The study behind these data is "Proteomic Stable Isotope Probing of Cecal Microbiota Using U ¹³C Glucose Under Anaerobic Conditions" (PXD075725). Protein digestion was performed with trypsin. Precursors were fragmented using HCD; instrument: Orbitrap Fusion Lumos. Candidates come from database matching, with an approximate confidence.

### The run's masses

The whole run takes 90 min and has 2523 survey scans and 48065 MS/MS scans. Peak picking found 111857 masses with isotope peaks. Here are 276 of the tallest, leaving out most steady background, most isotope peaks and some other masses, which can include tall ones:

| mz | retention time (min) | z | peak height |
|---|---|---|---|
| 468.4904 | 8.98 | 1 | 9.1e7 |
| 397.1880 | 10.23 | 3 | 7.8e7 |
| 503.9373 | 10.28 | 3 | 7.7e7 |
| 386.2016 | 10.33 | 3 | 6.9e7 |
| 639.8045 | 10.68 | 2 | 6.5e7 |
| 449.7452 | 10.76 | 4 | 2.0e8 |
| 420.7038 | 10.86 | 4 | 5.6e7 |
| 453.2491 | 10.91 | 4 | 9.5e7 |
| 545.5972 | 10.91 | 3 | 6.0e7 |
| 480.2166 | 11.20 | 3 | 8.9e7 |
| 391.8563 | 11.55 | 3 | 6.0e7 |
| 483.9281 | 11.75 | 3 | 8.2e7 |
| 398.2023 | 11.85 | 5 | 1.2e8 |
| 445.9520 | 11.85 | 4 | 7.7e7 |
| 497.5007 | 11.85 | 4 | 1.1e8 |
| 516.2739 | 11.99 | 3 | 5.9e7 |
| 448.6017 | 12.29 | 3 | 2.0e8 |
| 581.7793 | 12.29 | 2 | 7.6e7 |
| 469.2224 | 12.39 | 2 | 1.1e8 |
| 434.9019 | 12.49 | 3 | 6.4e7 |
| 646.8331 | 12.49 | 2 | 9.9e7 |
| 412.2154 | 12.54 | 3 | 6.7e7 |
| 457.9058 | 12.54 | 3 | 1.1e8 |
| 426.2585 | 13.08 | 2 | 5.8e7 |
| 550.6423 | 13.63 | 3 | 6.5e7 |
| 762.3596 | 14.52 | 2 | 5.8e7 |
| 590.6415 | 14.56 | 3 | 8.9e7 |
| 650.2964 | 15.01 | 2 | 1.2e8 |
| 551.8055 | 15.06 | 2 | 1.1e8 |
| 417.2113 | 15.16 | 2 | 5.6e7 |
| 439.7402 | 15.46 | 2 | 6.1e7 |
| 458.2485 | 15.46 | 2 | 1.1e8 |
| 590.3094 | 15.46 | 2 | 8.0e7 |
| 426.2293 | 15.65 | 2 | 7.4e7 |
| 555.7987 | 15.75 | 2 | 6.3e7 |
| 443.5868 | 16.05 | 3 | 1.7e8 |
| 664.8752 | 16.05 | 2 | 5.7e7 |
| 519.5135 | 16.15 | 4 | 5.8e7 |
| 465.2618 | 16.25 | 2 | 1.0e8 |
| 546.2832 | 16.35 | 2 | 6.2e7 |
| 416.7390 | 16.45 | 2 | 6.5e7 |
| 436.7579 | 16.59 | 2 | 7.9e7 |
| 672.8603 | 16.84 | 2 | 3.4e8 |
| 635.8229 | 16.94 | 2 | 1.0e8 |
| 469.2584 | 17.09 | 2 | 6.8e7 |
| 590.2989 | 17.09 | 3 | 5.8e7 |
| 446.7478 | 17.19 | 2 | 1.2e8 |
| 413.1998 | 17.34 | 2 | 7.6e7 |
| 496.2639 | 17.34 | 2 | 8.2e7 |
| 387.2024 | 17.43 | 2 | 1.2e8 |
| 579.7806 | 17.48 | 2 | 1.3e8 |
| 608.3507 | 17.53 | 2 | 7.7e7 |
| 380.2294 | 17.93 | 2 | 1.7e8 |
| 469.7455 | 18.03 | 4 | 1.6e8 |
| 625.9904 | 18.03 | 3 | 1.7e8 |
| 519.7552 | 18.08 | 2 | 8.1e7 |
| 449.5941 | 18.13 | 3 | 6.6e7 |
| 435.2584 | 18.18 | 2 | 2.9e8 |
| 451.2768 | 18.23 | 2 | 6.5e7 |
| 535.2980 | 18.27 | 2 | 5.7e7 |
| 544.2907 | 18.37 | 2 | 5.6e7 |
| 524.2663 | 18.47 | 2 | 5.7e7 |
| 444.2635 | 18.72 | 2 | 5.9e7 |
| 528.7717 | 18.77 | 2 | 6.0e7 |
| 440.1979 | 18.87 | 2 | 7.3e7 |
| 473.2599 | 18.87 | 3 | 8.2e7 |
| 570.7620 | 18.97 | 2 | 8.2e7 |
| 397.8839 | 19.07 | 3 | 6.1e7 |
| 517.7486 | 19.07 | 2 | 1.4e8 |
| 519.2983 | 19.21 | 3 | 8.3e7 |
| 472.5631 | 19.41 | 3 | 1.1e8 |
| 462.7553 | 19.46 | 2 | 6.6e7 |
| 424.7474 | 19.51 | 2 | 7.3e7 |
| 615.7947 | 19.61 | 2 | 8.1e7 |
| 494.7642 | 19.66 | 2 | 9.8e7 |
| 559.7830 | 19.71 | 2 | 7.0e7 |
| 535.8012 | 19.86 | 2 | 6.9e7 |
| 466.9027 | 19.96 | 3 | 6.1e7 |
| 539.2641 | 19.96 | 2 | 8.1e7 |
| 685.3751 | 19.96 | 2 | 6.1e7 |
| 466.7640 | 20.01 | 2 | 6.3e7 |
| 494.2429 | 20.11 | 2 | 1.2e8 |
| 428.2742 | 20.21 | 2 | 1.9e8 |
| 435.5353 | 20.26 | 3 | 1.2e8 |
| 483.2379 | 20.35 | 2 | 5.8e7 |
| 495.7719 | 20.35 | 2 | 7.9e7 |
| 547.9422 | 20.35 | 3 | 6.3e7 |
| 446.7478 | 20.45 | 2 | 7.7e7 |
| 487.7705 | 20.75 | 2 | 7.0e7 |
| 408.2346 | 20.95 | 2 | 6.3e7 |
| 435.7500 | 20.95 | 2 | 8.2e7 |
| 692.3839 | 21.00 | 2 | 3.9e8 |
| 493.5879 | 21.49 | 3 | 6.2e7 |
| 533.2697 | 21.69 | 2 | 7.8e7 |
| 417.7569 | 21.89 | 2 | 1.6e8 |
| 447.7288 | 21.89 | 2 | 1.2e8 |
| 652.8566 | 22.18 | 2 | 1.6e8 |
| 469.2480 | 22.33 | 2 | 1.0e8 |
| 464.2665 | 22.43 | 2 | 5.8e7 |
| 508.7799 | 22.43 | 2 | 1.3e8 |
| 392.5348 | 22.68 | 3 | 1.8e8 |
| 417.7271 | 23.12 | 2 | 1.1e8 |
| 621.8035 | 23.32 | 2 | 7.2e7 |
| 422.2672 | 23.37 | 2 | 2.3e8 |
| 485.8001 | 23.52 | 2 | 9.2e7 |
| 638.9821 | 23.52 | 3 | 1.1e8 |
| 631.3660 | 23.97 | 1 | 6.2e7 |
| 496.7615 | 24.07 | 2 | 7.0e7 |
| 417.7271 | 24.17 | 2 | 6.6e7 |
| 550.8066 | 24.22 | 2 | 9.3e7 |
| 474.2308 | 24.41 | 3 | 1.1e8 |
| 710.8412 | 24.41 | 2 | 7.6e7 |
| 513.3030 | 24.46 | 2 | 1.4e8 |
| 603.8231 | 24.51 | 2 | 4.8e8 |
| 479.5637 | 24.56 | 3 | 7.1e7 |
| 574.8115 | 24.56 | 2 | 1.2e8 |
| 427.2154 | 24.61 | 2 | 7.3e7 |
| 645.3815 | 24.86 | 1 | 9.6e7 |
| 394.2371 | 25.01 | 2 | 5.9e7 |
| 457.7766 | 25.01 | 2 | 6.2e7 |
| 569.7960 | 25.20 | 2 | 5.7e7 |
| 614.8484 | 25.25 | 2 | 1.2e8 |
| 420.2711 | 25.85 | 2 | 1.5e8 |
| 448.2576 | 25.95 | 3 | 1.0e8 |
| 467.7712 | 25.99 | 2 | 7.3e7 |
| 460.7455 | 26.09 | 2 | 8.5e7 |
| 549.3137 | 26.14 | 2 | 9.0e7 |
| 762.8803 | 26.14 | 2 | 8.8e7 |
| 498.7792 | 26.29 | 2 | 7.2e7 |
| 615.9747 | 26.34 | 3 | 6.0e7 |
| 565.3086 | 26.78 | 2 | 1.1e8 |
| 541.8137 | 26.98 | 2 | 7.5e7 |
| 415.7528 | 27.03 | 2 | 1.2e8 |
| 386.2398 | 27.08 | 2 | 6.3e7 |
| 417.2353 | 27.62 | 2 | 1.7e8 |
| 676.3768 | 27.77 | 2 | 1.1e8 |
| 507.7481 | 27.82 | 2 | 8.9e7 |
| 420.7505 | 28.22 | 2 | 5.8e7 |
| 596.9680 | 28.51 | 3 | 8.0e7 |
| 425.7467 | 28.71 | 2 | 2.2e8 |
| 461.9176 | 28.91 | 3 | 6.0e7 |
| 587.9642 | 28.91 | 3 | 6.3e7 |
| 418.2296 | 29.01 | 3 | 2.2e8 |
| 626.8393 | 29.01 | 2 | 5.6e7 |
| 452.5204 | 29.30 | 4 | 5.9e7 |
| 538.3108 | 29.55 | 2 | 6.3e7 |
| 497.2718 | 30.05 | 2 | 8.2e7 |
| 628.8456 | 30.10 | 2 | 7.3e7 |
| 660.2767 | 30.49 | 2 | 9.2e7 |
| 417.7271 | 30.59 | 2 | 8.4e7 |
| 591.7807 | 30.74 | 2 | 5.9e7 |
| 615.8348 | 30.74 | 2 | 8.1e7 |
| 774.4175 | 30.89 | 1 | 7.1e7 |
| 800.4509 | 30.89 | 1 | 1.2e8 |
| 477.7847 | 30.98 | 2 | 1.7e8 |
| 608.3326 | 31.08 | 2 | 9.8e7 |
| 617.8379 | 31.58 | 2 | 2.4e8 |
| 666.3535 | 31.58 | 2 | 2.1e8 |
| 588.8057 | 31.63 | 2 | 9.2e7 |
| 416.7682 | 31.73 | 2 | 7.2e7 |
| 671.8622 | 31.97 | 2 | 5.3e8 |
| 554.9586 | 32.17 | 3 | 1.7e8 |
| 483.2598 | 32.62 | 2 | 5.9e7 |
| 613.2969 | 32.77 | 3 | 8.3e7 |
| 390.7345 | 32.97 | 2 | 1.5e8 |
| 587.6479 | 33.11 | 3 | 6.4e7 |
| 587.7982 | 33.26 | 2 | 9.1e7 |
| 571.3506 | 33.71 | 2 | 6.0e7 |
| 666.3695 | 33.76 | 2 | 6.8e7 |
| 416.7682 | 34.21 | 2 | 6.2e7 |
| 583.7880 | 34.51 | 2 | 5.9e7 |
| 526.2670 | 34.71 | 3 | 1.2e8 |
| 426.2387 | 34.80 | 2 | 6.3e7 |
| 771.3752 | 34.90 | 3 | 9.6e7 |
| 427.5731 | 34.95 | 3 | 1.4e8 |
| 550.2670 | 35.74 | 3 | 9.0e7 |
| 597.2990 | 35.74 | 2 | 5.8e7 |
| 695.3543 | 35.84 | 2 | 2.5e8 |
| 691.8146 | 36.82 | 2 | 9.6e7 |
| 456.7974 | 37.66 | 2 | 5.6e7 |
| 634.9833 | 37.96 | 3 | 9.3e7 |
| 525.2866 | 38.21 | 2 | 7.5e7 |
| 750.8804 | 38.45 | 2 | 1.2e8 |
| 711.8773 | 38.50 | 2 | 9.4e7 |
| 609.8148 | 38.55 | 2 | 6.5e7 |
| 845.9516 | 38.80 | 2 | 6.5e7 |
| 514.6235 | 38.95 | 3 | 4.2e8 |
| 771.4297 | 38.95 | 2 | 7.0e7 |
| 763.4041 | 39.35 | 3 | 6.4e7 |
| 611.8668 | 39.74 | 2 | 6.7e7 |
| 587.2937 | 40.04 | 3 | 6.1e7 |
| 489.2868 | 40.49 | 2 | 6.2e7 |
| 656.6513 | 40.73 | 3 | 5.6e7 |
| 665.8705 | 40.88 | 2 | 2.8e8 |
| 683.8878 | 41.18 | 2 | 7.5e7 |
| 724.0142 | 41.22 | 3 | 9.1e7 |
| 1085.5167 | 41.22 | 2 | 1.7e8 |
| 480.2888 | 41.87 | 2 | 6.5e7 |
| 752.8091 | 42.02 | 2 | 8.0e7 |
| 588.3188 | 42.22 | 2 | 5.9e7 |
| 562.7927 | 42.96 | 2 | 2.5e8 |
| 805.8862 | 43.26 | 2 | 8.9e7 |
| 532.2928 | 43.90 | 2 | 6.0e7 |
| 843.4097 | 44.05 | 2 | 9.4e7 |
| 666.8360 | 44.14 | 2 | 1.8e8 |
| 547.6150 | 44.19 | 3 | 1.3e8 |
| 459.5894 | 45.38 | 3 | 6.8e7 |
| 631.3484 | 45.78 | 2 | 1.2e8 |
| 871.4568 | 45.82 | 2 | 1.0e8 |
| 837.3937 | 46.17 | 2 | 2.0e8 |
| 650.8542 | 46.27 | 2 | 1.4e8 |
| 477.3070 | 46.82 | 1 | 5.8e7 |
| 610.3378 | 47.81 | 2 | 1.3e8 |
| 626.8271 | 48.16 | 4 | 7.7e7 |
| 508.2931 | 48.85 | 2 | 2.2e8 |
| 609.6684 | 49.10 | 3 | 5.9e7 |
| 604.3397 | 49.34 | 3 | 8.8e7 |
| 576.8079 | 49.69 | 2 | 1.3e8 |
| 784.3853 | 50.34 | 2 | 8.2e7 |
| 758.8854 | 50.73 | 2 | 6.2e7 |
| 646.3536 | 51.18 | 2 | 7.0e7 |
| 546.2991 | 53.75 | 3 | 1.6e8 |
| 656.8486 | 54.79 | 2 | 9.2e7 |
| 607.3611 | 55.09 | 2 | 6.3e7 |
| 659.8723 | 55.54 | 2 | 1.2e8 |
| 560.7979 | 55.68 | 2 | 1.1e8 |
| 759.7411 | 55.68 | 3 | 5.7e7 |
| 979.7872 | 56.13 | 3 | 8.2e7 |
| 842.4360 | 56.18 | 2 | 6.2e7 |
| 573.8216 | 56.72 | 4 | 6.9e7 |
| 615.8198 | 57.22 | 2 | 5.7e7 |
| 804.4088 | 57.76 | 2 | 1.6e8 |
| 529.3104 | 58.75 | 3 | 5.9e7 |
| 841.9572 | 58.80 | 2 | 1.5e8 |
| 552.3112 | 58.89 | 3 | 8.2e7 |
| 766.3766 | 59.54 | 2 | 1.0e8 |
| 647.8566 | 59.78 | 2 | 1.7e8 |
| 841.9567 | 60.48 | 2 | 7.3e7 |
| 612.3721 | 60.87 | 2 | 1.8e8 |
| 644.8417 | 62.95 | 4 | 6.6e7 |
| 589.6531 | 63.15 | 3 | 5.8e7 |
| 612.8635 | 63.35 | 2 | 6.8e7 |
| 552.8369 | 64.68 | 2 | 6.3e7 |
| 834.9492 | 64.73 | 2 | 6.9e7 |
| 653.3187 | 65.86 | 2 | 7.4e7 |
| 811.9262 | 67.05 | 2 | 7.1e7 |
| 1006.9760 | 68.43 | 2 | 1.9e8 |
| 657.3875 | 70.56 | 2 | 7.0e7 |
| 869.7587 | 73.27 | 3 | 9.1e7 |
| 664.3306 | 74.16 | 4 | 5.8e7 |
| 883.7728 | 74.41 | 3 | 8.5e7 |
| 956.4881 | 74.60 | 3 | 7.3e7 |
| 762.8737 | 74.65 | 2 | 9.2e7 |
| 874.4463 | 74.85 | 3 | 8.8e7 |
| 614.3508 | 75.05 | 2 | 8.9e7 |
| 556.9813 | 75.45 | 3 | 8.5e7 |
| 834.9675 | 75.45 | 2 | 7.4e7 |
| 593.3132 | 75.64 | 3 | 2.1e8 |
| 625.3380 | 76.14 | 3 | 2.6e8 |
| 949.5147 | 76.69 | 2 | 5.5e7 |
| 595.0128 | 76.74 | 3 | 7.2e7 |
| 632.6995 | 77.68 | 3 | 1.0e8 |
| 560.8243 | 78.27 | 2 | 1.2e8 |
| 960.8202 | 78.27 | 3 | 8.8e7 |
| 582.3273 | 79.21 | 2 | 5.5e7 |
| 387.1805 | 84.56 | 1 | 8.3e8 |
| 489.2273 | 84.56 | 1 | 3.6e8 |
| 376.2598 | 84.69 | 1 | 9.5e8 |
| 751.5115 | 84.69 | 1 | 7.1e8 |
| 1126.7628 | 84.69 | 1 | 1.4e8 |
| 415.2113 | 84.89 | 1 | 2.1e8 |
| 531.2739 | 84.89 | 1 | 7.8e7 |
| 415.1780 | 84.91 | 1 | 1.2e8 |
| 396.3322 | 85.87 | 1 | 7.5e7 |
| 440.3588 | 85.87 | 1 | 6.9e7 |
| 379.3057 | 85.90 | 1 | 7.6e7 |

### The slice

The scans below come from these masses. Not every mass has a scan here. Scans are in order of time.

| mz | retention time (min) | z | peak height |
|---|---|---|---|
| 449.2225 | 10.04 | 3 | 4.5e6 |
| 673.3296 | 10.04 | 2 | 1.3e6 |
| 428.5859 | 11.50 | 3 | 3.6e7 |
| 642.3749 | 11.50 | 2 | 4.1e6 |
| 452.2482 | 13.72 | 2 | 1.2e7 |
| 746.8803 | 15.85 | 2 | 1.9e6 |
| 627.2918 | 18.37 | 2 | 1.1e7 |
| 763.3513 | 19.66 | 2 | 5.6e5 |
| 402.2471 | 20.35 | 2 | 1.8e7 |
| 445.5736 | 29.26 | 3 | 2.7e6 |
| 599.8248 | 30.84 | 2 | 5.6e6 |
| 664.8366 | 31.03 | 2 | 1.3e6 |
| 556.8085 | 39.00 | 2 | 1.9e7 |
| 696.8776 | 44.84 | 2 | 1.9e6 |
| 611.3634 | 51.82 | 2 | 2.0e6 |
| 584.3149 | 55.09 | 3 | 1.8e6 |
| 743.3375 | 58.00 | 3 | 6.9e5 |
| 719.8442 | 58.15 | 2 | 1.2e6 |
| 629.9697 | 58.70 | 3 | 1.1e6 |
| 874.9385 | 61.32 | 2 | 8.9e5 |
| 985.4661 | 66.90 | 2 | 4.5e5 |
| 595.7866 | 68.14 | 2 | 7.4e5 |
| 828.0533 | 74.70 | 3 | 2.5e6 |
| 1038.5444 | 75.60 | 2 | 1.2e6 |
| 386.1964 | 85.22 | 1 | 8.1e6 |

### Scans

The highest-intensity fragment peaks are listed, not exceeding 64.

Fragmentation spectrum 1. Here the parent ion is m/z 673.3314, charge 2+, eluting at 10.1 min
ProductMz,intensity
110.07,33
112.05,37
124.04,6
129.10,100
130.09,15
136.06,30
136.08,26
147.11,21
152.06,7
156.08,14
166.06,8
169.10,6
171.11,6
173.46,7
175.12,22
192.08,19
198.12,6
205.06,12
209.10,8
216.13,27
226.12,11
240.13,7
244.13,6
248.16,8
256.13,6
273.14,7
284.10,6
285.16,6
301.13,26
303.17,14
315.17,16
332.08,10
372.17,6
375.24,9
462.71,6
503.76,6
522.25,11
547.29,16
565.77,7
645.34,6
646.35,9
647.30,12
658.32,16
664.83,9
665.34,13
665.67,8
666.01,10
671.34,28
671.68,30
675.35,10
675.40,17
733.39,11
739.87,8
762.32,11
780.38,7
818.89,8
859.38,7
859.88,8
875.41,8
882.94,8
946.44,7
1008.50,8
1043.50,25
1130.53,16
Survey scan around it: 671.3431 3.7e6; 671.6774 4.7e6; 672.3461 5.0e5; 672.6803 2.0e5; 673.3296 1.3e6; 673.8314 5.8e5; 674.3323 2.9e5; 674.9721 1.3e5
Fragment assignments: y(1) at 175.12, y(5) at 647.30, y(6) at 762.32, y(7) at 875.41, y(10) at 1130.53, y(10) 2+ at 565.77, b(2) at 216.13, b(3) at 303.17, b(9) at 946.44, b(10) 2+ at 522.25, b(2)-H2O at 198.12, b(3)-H2O at 285.16, int(SPA) at 256.13
Top hit: SKSPALDSC(+57.02)PQR, secure

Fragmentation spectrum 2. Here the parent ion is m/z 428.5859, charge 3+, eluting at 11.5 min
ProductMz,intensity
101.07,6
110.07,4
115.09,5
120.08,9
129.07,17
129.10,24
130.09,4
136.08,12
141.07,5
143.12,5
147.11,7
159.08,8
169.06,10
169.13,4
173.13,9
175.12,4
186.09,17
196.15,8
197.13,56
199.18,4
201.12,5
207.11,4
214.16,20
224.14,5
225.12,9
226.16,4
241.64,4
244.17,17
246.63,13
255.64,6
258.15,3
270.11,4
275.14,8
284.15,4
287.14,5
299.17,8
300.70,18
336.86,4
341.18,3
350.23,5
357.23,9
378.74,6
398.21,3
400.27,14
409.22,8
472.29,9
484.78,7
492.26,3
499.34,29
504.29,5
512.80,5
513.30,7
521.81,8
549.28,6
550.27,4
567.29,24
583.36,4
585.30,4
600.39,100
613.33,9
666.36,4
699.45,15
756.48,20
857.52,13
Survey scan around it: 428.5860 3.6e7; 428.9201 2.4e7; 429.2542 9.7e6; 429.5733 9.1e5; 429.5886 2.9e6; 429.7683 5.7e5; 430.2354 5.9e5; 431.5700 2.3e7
Fragment assignments: y(1) at 147.11, y(2) at 244.17, y(3) at 400.27, y(4) at 499.34, y(5) at 600.39, y(5) 2+ at 300.70, y(6) at 699.45, y(6) 2+ at 350.23, y(7) at 756.48, y(7) 2+ at 378.74, y(8) at 857.52, y(10) 2+ at 521.81, b(3) at 299.17, b(6) at 585.30, y(1)-H2O at 129.10, y(1)-NH3 at 130.09, y(2)-H2O at 226.16, y(5)-NH3 at 583.36, y(9)-NH3 2+ at 484.78, y(10)-H2O 2+ at 512.80, y(10)-NH3 2+ at 513.30, b(2)-H2O at 224.14, b(2)-NH3 at 225.12, b(4)-H2O at 409.22, b(6)-H2O at 567.29, b(7)-H2O at 666.36, a(1) at 101.07, a(2) at 214.16, int(TG-H2O) at 141.07, int(TG) at 159.08, int(VT-CO) at 173.13, int(GQ) at 186.09, int(VT) at 201.12, int(TGV) at 258.15, int(GQT) at 287.14, int(TVR) at 357.23
Top hit: QIGQTGVTVRPK, secure

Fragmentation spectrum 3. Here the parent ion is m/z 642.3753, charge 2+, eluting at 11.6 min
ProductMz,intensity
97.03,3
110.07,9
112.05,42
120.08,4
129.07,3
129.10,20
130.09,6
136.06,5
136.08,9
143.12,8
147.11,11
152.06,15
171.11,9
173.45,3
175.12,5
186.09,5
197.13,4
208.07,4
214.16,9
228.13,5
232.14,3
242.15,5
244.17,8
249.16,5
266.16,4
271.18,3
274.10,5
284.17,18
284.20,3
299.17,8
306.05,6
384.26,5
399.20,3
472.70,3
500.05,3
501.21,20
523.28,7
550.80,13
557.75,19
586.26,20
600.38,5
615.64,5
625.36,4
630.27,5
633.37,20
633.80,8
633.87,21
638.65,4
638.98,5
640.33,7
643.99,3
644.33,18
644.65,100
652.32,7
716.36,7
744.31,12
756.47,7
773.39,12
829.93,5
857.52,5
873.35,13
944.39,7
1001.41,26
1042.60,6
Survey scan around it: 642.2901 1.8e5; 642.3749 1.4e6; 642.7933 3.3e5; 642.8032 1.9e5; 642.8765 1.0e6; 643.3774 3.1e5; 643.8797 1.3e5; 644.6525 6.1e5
The same neutral mass as scan 2, in a different charge state and at about the same time. Shared peaks include that scan's b(3), y(1), y(2), y(5), y(7) and y(8).
Fragment assignments: y(1) at 147.11, y(2) at 244.17, y(5) at 600.38, y(7) at 756.47, y(8) at 857.52, y(10) at 1042.60, b(2) at 242.15, b(3) at 299.17, y(1)-H2O at 129.10, y(1)-NH3 at 130.09, a(2) at 214.16, a(3) at 271.18, precursor-H2O 2+ at 633.37, precursor-NH3 2+ at 633.87
Top hit: QIGQTGVTVRPK, secure

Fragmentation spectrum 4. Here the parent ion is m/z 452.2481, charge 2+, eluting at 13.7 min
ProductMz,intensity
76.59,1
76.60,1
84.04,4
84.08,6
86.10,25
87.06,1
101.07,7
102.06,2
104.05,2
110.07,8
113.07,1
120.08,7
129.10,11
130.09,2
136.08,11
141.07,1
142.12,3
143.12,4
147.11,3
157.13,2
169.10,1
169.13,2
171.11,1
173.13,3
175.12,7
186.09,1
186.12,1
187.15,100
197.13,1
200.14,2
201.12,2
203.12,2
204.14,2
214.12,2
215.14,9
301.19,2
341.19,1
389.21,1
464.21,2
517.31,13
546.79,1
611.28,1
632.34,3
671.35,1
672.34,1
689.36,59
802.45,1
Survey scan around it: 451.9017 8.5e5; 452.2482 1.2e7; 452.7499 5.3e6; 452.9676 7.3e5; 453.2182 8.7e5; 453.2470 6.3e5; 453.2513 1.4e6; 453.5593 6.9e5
Fragment assignments: y(1) at 175.12, y(4) at 517.31, y(5) at 632.34, y(6) at 689.36, y(7) at 802.45, b(2) at 215.14, y(6)-H2O at 671.35, y(6)-NH3 at 672.34, b(2)-H2O at 197.13, a(2) at 187.15, int(IG-CO) at 143.12, int(IG) at 171.11, Q-NH3 immonium at 84.04, L/I immonium at 86.10, Q immonium at 101.07
Top hit: TIGDTQLR, probable

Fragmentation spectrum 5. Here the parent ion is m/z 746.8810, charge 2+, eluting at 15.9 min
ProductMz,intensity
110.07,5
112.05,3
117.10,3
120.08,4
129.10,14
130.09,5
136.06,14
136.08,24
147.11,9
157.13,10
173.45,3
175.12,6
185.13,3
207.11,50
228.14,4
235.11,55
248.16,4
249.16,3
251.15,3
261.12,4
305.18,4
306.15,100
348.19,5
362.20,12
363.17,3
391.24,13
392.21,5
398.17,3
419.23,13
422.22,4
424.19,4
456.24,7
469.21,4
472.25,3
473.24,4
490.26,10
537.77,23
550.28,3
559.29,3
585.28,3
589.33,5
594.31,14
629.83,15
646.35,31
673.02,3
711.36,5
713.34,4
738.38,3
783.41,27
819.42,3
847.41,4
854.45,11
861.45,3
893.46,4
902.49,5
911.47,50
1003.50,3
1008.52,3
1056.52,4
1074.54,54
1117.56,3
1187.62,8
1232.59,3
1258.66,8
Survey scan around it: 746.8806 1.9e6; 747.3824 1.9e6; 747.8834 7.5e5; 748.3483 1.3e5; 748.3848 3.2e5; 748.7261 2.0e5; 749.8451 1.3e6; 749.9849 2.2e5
Fragment assignments: no assignments
Top hit: no reliable match

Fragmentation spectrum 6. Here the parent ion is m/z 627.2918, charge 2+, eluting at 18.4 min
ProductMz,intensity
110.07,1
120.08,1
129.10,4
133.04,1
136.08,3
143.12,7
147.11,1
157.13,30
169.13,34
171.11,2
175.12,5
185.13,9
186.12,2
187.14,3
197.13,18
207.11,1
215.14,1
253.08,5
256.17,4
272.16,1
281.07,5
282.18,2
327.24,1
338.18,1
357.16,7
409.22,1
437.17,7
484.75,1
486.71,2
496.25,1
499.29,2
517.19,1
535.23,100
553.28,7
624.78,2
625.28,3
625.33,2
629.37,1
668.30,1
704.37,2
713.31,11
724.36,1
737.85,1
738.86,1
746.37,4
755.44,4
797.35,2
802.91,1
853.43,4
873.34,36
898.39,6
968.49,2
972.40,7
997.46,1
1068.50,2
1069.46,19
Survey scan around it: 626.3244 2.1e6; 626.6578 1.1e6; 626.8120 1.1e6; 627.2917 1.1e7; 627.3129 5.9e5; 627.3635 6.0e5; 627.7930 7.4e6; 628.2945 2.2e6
Fragment assignments: y(1) at 175.12, y(2) at 338.18, y(3) at 409.22, y(4) at 496.25, y(5) at 553.28, y(6) at 713.31, y(6) 2+ at 357.16, y(7) at 873.34, y(7) 2+ at 437.17, y(8) at 972.40, y(8) 2+ at 486.71, y(9) at 1069.46, y(9) 2+ at 535.23, b(2) at 185.13, b(3) at 282.18, b(9)-H2O at 898.39, a(2) at 157.13, int(PV-CO) at 169.13, int(PV) at 197.13, int(PVC(+57.02)C(+57.02)) at 517.19, C(cam) immonium at 133.04, Y immonium at 136.08
Top hit: AIPVC(+57.02)C(+57.02)GSAYR, secure

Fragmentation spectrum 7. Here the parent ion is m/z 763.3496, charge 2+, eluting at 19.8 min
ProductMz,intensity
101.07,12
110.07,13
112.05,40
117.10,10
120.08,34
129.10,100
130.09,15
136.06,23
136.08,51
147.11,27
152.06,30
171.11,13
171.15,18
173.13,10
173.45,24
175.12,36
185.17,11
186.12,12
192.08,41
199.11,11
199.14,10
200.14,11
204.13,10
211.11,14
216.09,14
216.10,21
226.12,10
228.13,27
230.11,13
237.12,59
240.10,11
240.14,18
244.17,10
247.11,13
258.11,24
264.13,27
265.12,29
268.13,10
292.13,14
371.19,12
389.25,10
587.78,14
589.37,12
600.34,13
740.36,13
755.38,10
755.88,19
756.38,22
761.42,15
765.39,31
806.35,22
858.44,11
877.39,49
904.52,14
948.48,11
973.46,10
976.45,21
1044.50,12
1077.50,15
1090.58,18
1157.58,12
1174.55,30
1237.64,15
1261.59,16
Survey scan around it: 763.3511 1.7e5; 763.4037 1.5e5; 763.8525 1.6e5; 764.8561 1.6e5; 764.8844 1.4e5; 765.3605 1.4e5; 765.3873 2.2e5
Fragment assignments: y(1) at 175.12, y(6) at 806.35, y(7) at 877.39, y(8) at 976.45, y(9) at 1077.50, y(10) at 1174.55, y(10) 2+ at 587.78, y(11) at 1261.59, b(2) at 265.12, b(2)-H2O at 247.11, a(2) at 237.12, Y immonium at 136.08
Top hit: TYSPTVANEC(+57.02)VER, secure

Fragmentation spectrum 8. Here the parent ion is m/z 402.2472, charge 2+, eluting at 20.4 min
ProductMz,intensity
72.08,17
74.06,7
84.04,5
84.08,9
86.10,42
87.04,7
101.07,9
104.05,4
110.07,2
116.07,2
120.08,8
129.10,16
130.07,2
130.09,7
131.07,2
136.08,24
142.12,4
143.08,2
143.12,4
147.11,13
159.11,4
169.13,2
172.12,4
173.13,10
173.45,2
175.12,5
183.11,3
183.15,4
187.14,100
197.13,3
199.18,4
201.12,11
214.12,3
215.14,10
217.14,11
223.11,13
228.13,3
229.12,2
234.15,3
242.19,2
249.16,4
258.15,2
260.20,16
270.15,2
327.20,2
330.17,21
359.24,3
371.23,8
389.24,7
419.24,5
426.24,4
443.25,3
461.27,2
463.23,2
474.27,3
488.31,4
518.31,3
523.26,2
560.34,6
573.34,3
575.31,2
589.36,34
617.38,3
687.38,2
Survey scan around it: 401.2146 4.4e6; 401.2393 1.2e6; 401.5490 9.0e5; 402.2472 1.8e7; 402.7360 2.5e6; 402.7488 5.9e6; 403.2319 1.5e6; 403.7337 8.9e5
Fragment assignments: y(1) at 147.11, y(2) at 260.20, y(3) at 389.24, y(4) at 488.31, y(5) at 589.36, b(2) at 215.14, y(1)-H2O at 129.10, y(1)-NH3 at 130.09, y(2)-H2O at 242.19, y(3)-H2O at 371.23, b(2)-H2O at 197.13, a(1) at 74.06, a(2) at 187.14, int(TV-CO) at 173.13, int(TV-H2O) at 183.11, int(TV) at 201.12, int(VE) at 229.12, int(TVE) at 330.17, int(ITVE) at 443.25, V immonium at 72.08, E-H2O immonium at 84.04, K-NH3 immonium at 84.08, L/I immonium at 86.10
Top hit: TITVEIK, uncertain or LTLSELK, outside chance or TLDITIK, outside chance
Different peptides fit this precursor.

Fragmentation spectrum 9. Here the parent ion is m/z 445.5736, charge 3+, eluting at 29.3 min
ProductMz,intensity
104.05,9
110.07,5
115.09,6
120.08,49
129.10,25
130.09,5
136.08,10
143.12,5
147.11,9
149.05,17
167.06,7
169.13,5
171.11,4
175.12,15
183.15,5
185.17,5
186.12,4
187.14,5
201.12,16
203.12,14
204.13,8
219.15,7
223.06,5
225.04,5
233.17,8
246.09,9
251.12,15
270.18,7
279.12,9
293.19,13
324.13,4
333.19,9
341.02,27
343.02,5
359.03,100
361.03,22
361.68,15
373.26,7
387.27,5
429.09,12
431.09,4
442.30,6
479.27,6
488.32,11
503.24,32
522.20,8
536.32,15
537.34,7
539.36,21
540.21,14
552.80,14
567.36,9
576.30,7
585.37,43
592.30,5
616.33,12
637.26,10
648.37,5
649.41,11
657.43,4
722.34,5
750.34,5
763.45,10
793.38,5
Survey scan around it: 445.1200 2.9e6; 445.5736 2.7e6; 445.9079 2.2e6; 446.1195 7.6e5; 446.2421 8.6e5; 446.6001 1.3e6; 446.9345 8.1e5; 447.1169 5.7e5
Fragment assignments: y(1) at 175.12, y(3) at 387.27, y(4) at 488.32, y(5) at 585.37, y(5) 2+ at 293.19, b(5) at 540.21, b(6) at 637.26, b(7) at 750.34, y(5)-H2O at 567.36, b(5)-H2O at 522.20, H immonium at 110.07
Top hit: TDAHDPIPTIVR, secure

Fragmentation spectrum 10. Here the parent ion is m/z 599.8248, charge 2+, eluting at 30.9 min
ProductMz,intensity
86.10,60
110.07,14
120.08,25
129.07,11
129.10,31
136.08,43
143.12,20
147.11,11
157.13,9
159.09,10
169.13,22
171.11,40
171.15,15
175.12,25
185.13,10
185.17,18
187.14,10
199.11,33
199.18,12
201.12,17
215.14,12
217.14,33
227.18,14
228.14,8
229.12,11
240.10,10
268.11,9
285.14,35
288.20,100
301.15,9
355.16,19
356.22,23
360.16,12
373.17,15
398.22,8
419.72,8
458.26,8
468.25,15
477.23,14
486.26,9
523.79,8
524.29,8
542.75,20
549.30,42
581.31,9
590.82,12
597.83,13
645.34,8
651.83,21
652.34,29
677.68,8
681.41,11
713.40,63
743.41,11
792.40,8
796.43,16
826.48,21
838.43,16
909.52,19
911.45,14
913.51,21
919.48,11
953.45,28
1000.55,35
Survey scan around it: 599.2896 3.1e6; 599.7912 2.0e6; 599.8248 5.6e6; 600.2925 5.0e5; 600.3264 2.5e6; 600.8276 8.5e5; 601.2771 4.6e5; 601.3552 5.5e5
Fragment assignments: y(1) at 175.12, y(2) at 288.20, y(6) at 713.40, y(7) at 826.48, y(8) at 913.51, y(9) at 1000.55, y(10) 2+ at 549.30, b(2) at 199.11, b(4) at 373.17, b(5) at 486.26, b(9) at 911.45, b(4)-H2O at 355.16, b(5)-H2O at 468.25, a(2) at 171.11, a(5) at 458.26, precursor-H2O 2+ at 590.82, int(SI) at 201.12, int(IN) at 228.14, int(DL) at 229.12, L/I immonium at 86.10
Top hit: TPSSINPVDLR, secure

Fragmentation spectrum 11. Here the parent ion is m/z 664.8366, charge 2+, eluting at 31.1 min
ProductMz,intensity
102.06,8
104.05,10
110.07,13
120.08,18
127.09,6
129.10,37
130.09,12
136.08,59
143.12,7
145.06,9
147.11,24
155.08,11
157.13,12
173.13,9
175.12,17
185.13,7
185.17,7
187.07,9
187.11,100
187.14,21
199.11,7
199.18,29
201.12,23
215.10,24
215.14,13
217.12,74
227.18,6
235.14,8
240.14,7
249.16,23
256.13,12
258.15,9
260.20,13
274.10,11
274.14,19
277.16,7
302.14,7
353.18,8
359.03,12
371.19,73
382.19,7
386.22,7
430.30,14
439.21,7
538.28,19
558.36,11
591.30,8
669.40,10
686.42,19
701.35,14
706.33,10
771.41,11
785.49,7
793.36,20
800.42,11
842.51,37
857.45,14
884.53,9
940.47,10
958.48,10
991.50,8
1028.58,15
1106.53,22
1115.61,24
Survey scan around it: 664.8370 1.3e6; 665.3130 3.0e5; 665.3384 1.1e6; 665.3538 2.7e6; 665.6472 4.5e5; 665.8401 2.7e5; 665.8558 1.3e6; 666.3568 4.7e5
Fragment assignments: y(2) at 217.12, y(3) at 274.14, y(4) at 371.19, b(3) at 382.19, b(4) at 439.21, b(5) at 538.28, b(6) at 701.35, b(7) at 800.42, b(9) at 958.48, y(1)-H2O at 102.06, y(2)-H2O at 199.11, y(3)-H2O at 256.13, y(4)-H2O at 353.18, b(9)-H2O at 940.47, int(VGT-H2O) at 240.14, int(VGT) at 258.15, M immonium at 104.05, H immonium at 110.07, Y immonium at 136.08
Top hit: LMHGVYVGTPGPT, secure

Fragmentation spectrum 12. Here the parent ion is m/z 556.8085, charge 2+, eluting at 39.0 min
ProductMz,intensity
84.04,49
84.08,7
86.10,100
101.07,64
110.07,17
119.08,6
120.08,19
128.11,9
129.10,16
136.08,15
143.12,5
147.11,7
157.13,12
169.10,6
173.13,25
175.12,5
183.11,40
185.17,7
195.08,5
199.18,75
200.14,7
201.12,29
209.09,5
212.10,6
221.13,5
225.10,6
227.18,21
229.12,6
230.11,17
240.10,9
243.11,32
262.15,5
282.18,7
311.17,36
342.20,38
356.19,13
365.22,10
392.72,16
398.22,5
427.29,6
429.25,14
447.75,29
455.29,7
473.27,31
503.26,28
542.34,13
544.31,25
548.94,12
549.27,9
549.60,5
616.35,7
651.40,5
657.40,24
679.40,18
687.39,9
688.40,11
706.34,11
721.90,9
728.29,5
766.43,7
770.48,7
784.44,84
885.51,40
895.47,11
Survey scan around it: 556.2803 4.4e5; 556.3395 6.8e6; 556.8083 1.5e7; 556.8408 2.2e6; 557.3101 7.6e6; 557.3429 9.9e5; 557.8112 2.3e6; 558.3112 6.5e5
Fragment assignments: y(2) at 243.11, y(3) at 356.19, y(4) at 503.26, y(5) at 616.35, y(6) at 687.39, y(7) at 784.44, y(7) 2+ at 392.72, b(2) at 201.12, y(2)-H2O at 225.10, y(7)-H2O at 766.43, y(8)-NH3 at 895.47, y(8)-H2O 2+ at 447.75, b(2)-H2O at 183.11, b(3)-H2O at 311.17, a(2) at 173.13, int(PA) at 169.10, int(TQ-H2O) at 212.10, int(TQ) at 230.11, int(PAI) at 282.18, int(FLH) at 398.22, int(PAIF) at 429.25, int(PAIFL) at 542.34, int(PAIFLH) at 679.40, Q-NH3 immonium at 84.04, L/I immonium at 86.10, Q immonium at 101.07, H immonium at 110.07, F immonium at 120.08
Top hit: VTQPAIFLHS, secure

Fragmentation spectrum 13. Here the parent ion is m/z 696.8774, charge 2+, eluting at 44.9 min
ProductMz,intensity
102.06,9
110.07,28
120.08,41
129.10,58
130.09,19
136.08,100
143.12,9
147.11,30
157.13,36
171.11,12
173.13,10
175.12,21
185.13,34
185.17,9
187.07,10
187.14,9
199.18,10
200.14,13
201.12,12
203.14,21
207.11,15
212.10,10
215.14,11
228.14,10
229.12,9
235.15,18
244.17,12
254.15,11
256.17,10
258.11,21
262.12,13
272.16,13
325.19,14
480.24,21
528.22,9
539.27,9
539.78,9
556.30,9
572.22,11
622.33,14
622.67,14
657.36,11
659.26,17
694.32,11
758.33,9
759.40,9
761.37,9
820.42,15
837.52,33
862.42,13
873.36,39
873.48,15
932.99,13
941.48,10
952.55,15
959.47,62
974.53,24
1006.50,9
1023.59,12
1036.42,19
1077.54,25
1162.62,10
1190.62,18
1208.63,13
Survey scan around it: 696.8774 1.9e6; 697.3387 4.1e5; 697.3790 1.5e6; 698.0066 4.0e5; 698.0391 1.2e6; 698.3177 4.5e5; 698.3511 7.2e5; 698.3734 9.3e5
Fragment assignments: y(2) at 203.14, y(8) at 873.48, y(9) at 974.53, y(11) at 1208.63, b(2) at 185.13, b(3) at 272.16, b(10) at 1077.54, b(10) 2+ at 539.27, b(11) at 1190.62, b(3)-H2O at 254.15, a(2) at 157.13, a(3) at 244.17, a(11) at 1162.62, E immonium at 102.06, F immonium at 120.08, b(10) 2+ isotope at 539.78
Top hit: LASFTTGRENILA, secure

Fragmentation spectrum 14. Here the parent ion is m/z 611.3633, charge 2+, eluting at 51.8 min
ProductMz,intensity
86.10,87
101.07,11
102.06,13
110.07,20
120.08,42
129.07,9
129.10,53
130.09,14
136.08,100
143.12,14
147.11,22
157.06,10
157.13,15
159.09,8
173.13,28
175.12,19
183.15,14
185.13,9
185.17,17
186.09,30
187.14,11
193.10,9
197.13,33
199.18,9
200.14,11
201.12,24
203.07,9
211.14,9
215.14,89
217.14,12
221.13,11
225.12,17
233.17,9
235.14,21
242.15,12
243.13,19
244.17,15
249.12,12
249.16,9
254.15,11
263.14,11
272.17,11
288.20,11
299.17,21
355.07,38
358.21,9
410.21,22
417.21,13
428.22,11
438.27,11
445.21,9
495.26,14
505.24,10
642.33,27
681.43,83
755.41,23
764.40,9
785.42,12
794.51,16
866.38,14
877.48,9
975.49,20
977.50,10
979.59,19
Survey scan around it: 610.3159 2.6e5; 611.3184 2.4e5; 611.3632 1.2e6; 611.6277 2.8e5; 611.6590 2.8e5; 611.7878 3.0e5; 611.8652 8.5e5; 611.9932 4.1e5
Fragment assignments: y(1) at 147.11, y(2) at 244.17, y(3) at 358.21, y(6) at 681.43, y(7) at 794.51, y(9) at 979.59, b(2) at 243.13, b(4) at 428.22, y(1)-H2O at 129.10, y(1)-NH3 at 130.09, b(2)-H2O at 225.12, b(4)-H2O at 410.21, a(1) at 102.06, a(2) at 215.14, int(IGQ) at 299.17, int(PLLN) at 438.27, L/I immonium at 86.10, Q immonium at 101.07
Top hit: EIGQIPLLNPK, secure

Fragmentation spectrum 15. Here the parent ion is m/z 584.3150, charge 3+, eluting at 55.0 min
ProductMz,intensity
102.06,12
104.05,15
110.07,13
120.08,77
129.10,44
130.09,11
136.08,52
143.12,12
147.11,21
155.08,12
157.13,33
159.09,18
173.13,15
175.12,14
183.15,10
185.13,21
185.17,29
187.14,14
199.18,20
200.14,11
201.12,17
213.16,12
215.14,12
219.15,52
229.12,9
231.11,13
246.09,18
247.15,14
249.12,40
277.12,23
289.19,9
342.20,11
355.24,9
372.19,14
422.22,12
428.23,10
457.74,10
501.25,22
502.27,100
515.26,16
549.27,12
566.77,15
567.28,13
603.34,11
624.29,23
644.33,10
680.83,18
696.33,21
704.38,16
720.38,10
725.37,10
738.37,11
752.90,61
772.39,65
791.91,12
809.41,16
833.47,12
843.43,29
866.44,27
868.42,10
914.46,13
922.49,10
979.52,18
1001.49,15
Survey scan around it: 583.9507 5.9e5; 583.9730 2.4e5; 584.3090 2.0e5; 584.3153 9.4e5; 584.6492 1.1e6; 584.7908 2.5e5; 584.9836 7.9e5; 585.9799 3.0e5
Fragment assignments: y(1) at 147.11, y(3) at 289.19, y(14) 2+ at 704.38, y(15) 2+ at 752.90, y(15) 3+ at 502.27, b(2) at 247.15, y(1)-H2O at 129.10, y(1)-NH3 at 130.09, y(2)-H2O at 200.14, y(2)-NH3 at 201.12, a(2) at 219.15, int(VIAA) at 355.24, E immonium at 102.06, M immonium at 104.05, H immonium at 110.07, F immonium at 120.08
Top hit: VFPGMQGGPLEHVIAAK, probable

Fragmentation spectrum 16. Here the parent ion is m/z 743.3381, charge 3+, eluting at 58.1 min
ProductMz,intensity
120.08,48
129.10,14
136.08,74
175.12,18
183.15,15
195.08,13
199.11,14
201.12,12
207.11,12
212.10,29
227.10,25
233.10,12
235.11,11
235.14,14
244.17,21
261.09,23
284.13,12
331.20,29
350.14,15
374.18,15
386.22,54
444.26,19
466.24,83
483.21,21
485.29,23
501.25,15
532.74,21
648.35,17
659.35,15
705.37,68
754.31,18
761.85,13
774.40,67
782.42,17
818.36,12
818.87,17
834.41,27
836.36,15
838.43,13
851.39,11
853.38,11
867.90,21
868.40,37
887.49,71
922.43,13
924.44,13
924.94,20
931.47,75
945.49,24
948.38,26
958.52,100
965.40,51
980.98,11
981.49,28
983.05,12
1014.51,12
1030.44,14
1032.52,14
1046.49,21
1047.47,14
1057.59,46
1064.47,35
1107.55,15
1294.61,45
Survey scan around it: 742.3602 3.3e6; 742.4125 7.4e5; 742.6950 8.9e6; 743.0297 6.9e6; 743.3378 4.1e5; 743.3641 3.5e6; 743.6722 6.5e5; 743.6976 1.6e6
Fragment assignments: y(1) at 175.12, y(4) at 444.26, y(7) at 851.39, y(8) at 922.43, b(9) at 1030.44, b(2)-NH3 at 227.10, Y immonium at 136.08
Top hit: KDDNGEIEEIYAEYDPATR, favoured

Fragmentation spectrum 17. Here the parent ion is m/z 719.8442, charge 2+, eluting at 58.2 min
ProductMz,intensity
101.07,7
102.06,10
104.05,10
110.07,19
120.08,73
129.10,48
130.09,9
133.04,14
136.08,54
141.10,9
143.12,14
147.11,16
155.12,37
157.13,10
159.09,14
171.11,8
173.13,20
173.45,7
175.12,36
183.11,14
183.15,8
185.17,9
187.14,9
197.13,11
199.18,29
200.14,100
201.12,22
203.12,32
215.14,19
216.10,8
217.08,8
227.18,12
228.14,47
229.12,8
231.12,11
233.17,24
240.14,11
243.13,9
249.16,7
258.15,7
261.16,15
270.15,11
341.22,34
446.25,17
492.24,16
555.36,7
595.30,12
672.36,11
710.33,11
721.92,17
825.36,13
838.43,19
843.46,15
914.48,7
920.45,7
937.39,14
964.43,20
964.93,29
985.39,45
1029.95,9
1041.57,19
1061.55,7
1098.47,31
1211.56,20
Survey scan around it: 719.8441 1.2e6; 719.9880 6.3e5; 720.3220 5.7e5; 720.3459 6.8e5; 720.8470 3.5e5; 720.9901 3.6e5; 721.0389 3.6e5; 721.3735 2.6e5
Fragment assignments: y(1) at 175.12, y(5) at 595.30, y(6) at 710.33, y(7) at 825.36, y(8) at 985.39, y(9) at 1098.47, y(10) at 1211.56, b(2) at 228.14, b(3) at 341.22, a(2) at 200.14, M immonium at 104.05, F immonium at 120.08, C(cam) immonium at 133.04
Top hit: NILIC(+57.02)DDAAFMR, secure

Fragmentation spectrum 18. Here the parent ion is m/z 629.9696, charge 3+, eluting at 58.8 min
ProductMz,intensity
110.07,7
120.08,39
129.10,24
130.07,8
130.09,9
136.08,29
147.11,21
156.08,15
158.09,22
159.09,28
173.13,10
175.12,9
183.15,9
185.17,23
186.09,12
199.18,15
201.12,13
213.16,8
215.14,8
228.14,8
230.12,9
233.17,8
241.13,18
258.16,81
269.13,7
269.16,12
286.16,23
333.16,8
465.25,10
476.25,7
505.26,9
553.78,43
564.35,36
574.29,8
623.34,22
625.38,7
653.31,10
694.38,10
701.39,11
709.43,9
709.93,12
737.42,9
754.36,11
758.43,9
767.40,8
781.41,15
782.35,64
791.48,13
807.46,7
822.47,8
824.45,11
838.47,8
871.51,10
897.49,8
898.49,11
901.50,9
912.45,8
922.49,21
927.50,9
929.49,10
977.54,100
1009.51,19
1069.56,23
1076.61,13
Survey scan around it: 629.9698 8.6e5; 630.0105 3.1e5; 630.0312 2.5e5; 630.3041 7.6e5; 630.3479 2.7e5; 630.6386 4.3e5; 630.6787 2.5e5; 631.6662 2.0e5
Fragment assignments: y(1) at 147.11, y(5) at 623.34, y(6) at 694.38, y(7) at 781.41, y(8) at 912.45, y(9) at 1009.51, y(9) 2+ at 505.26, y(10) 2+ at 553.78, b(5) at 653.31, b(6) at 782.35, y(1)-H2O at 129.10, y(1)-NH3 at 130.09, a(6) at 754.36, F immonium at 120.08, Y immonium at 136.08
Top hit: REYFGEPPMSATDFLK, secure

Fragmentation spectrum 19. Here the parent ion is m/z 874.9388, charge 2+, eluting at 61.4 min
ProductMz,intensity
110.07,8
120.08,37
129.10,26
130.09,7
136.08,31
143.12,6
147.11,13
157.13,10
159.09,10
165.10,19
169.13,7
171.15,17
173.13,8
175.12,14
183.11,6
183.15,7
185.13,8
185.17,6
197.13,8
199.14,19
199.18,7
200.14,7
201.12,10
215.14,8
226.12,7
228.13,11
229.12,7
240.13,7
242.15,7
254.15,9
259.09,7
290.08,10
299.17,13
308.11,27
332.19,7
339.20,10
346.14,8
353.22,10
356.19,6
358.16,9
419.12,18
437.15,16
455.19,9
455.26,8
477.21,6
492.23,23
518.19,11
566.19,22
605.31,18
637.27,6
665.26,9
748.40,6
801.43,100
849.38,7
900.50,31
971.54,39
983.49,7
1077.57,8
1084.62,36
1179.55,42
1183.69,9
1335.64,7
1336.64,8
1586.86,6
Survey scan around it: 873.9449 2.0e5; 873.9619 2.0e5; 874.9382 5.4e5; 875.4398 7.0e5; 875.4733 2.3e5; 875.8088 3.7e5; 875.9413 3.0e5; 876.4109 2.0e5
Fragment assignments: no assignments
Top hit: unidentified

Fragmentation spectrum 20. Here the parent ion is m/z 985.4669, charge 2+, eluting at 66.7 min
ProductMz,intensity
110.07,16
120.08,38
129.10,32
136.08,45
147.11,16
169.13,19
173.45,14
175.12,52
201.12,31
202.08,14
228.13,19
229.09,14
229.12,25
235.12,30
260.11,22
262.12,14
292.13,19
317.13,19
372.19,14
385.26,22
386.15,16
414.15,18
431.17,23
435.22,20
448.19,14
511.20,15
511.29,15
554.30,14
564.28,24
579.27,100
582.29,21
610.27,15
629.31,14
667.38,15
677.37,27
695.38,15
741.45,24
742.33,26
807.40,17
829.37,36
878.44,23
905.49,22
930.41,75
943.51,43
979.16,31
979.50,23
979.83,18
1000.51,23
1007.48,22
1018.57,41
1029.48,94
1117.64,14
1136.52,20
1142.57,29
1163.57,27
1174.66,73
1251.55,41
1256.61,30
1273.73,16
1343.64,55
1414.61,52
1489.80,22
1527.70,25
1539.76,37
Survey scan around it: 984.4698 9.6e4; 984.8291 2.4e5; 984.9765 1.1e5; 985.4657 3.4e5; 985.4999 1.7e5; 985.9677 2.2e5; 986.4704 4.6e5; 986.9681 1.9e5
Fragment assignments: y(1) at 175.12, y(4) at 579.27, y(5) at 742.33, y(6) at 829.37, y(7) at 930.41, y(8) at 1029.48, y(9) at 1142.57, y(10) at 1256.61, y(11) at 1343.64, y(13) at 1539.76, b(3) at 317.13, b(4) at 431.17, b(4)-NH3 at 414.15, b(5)-NH3 at 511.20, b(6)-NH3 at 610.27, int(PVSNI) at 511.29, F immonium at 120.08, Y immonium at 136.08
Top hit: MANNPVSNIVTSYPFC(+57.02)R, secure

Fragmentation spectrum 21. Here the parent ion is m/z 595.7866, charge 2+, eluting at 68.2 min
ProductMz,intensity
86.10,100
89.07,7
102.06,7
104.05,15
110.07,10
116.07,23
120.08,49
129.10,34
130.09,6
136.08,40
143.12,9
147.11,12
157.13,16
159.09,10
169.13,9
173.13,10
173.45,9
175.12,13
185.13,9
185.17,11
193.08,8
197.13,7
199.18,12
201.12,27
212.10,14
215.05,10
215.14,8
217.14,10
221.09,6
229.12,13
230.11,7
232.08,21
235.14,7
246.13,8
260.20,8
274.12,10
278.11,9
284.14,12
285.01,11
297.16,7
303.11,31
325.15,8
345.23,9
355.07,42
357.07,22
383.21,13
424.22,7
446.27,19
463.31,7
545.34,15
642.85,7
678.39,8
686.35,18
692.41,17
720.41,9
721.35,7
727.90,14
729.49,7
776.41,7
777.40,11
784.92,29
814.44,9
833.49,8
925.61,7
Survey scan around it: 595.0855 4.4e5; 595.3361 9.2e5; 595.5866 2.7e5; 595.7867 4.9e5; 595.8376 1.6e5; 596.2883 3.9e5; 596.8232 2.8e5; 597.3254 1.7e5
Fragment assignments: y(1) at 116.07, y(2) at 230.11, b(2) at 232.08, b(3) at 303.11, y(2)-H2O at 212.10, int(PWV) at 383.21, L/I immonium at 86.10, Y immonium at 136.08, W immonium at 159.09
Top hit: AC(+57.02)AIPWVYNP, outside chance

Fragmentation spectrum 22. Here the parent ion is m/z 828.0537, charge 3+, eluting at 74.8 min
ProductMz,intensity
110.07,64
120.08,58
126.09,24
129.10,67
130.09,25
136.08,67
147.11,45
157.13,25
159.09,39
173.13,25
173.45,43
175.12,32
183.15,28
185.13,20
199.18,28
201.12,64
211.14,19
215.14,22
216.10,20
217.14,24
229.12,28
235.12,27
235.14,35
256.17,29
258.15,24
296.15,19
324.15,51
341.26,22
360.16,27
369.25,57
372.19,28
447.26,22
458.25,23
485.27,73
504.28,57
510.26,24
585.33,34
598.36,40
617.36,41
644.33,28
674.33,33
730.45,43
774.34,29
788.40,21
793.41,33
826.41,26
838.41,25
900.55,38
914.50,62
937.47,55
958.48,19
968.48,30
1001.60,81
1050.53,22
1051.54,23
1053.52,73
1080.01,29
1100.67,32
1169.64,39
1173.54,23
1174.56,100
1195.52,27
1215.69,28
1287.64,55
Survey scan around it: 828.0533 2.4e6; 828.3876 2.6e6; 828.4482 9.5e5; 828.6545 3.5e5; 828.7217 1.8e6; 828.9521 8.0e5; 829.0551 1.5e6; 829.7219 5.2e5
Fragment assignments: y(1) at 147.11, y(4) at 510.26, y(9) at 1053.52, y(11) at 1287.64, y(11) 2+ at 644.33, y(18) 2+ at 1080.01, b(2) at 324.15, b(9) at 1195.52, y(1)-H2O at 129.10, y(1)-NH3 at 130.09, y(2)-H2O at 258.15, a(2) at 296.15, H immonium at 110.07, F immonium at 120.08, W immonium at 159.09
Top hit: HWDEWVDNIPHPFIADFSEK, probable

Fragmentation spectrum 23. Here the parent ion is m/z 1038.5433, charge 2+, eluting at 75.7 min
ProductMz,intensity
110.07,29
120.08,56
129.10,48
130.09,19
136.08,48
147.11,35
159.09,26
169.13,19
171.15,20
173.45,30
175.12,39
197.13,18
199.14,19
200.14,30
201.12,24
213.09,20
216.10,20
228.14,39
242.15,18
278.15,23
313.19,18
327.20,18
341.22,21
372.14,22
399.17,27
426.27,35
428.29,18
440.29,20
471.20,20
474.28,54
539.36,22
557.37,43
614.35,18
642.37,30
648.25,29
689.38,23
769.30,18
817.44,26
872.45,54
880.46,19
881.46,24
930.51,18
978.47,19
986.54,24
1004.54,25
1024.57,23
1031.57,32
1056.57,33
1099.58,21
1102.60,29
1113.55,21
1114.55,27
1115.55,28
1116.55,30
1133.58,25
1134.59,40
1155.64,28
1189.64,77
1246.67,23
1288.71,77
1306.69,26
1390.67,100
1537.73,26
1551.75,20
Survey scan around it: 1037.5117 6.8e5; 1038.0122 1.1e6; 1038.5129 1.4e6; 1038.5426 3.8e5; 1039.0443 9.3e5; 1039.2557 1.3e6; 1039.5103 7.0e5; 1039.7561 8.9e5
Fragment assignments: y(1) at 175.12, y(9) at 978.47, y(13) at 1390.67, y(14) at 1537.73, b(2) at 199.14, b(4) at 426.27, b(5) at 539.36, a(2) at 171.15, F immonium at 120.08
Top hit: VVLNIFPSLDTDVC(+57.02)AASVR, probable
Likely co-fragmented peptide: STGFYC(+57.02)LLEFNGEPTIVK, charge 2, m/z 1038.01; its peaks: y(1) at 147.11, y(5) at 557.37, y(9) at 1004.54, y(10) at 1133.58, y(11) at 1246.67

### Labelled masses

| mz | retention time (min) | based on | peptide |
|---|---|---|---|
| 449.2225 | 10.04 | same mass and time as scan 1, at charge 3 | SKSPALDSC(+57.02)PQR |
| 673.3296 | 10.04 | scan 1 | SKSPALDSC(+57.02)PQR |
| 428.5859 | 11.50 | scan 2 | QIGQTGVTVRPK |
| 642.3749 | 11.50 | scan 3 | QIGQTGVTVRPK |
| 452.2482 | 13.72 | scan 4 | TIGDTQLR |
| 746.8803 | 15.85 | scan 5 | unassigned |
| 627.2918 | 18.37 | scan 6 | AIPVC(+57.02)C(+57.02)GSAYR |
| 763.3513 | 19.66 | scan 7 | TYSPTVANEC(+57.02)VER |
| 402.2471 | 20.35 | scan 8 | TITVEIK (uncertain) |
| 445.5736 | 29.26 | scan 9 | TDAHDPIPTIVR |
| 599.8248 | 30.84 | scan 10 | TPSSINPVDLR |
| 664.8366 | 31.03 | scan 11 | LMHGVYVGTPGPT |
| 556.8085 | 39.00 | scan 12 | VTQPAIFLHS |
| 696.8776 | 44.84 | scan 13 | LASFTTGRENILA |
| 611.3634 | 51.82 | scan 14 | EIGQIPLLNPK |
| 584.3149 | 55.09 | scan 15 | VFPGMQGGPLEHVIAAK |
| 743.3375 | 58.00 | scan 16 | KDDNGEIEEIYAEYDPATR (uncertain) |
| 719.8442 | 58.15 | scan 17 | NILIC(+57.02)DDAAFMR |
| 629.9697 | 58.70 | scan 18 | REYFGEPPMSATDFLK |
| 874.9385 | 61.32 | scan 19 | unassigned |
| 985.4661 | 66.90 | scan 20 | MANNPVSNIVTSYPFC(+57.02)R |
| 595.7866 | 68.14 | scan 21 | AC(+57.02)AIPWVYNP (only a guess) |
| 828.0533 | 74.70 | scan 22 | HWDEWVDNIPHPFIADFSEK |
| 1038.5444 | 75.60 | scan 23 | VVLNIFPSLDTDVC(+57.02)AASVR |
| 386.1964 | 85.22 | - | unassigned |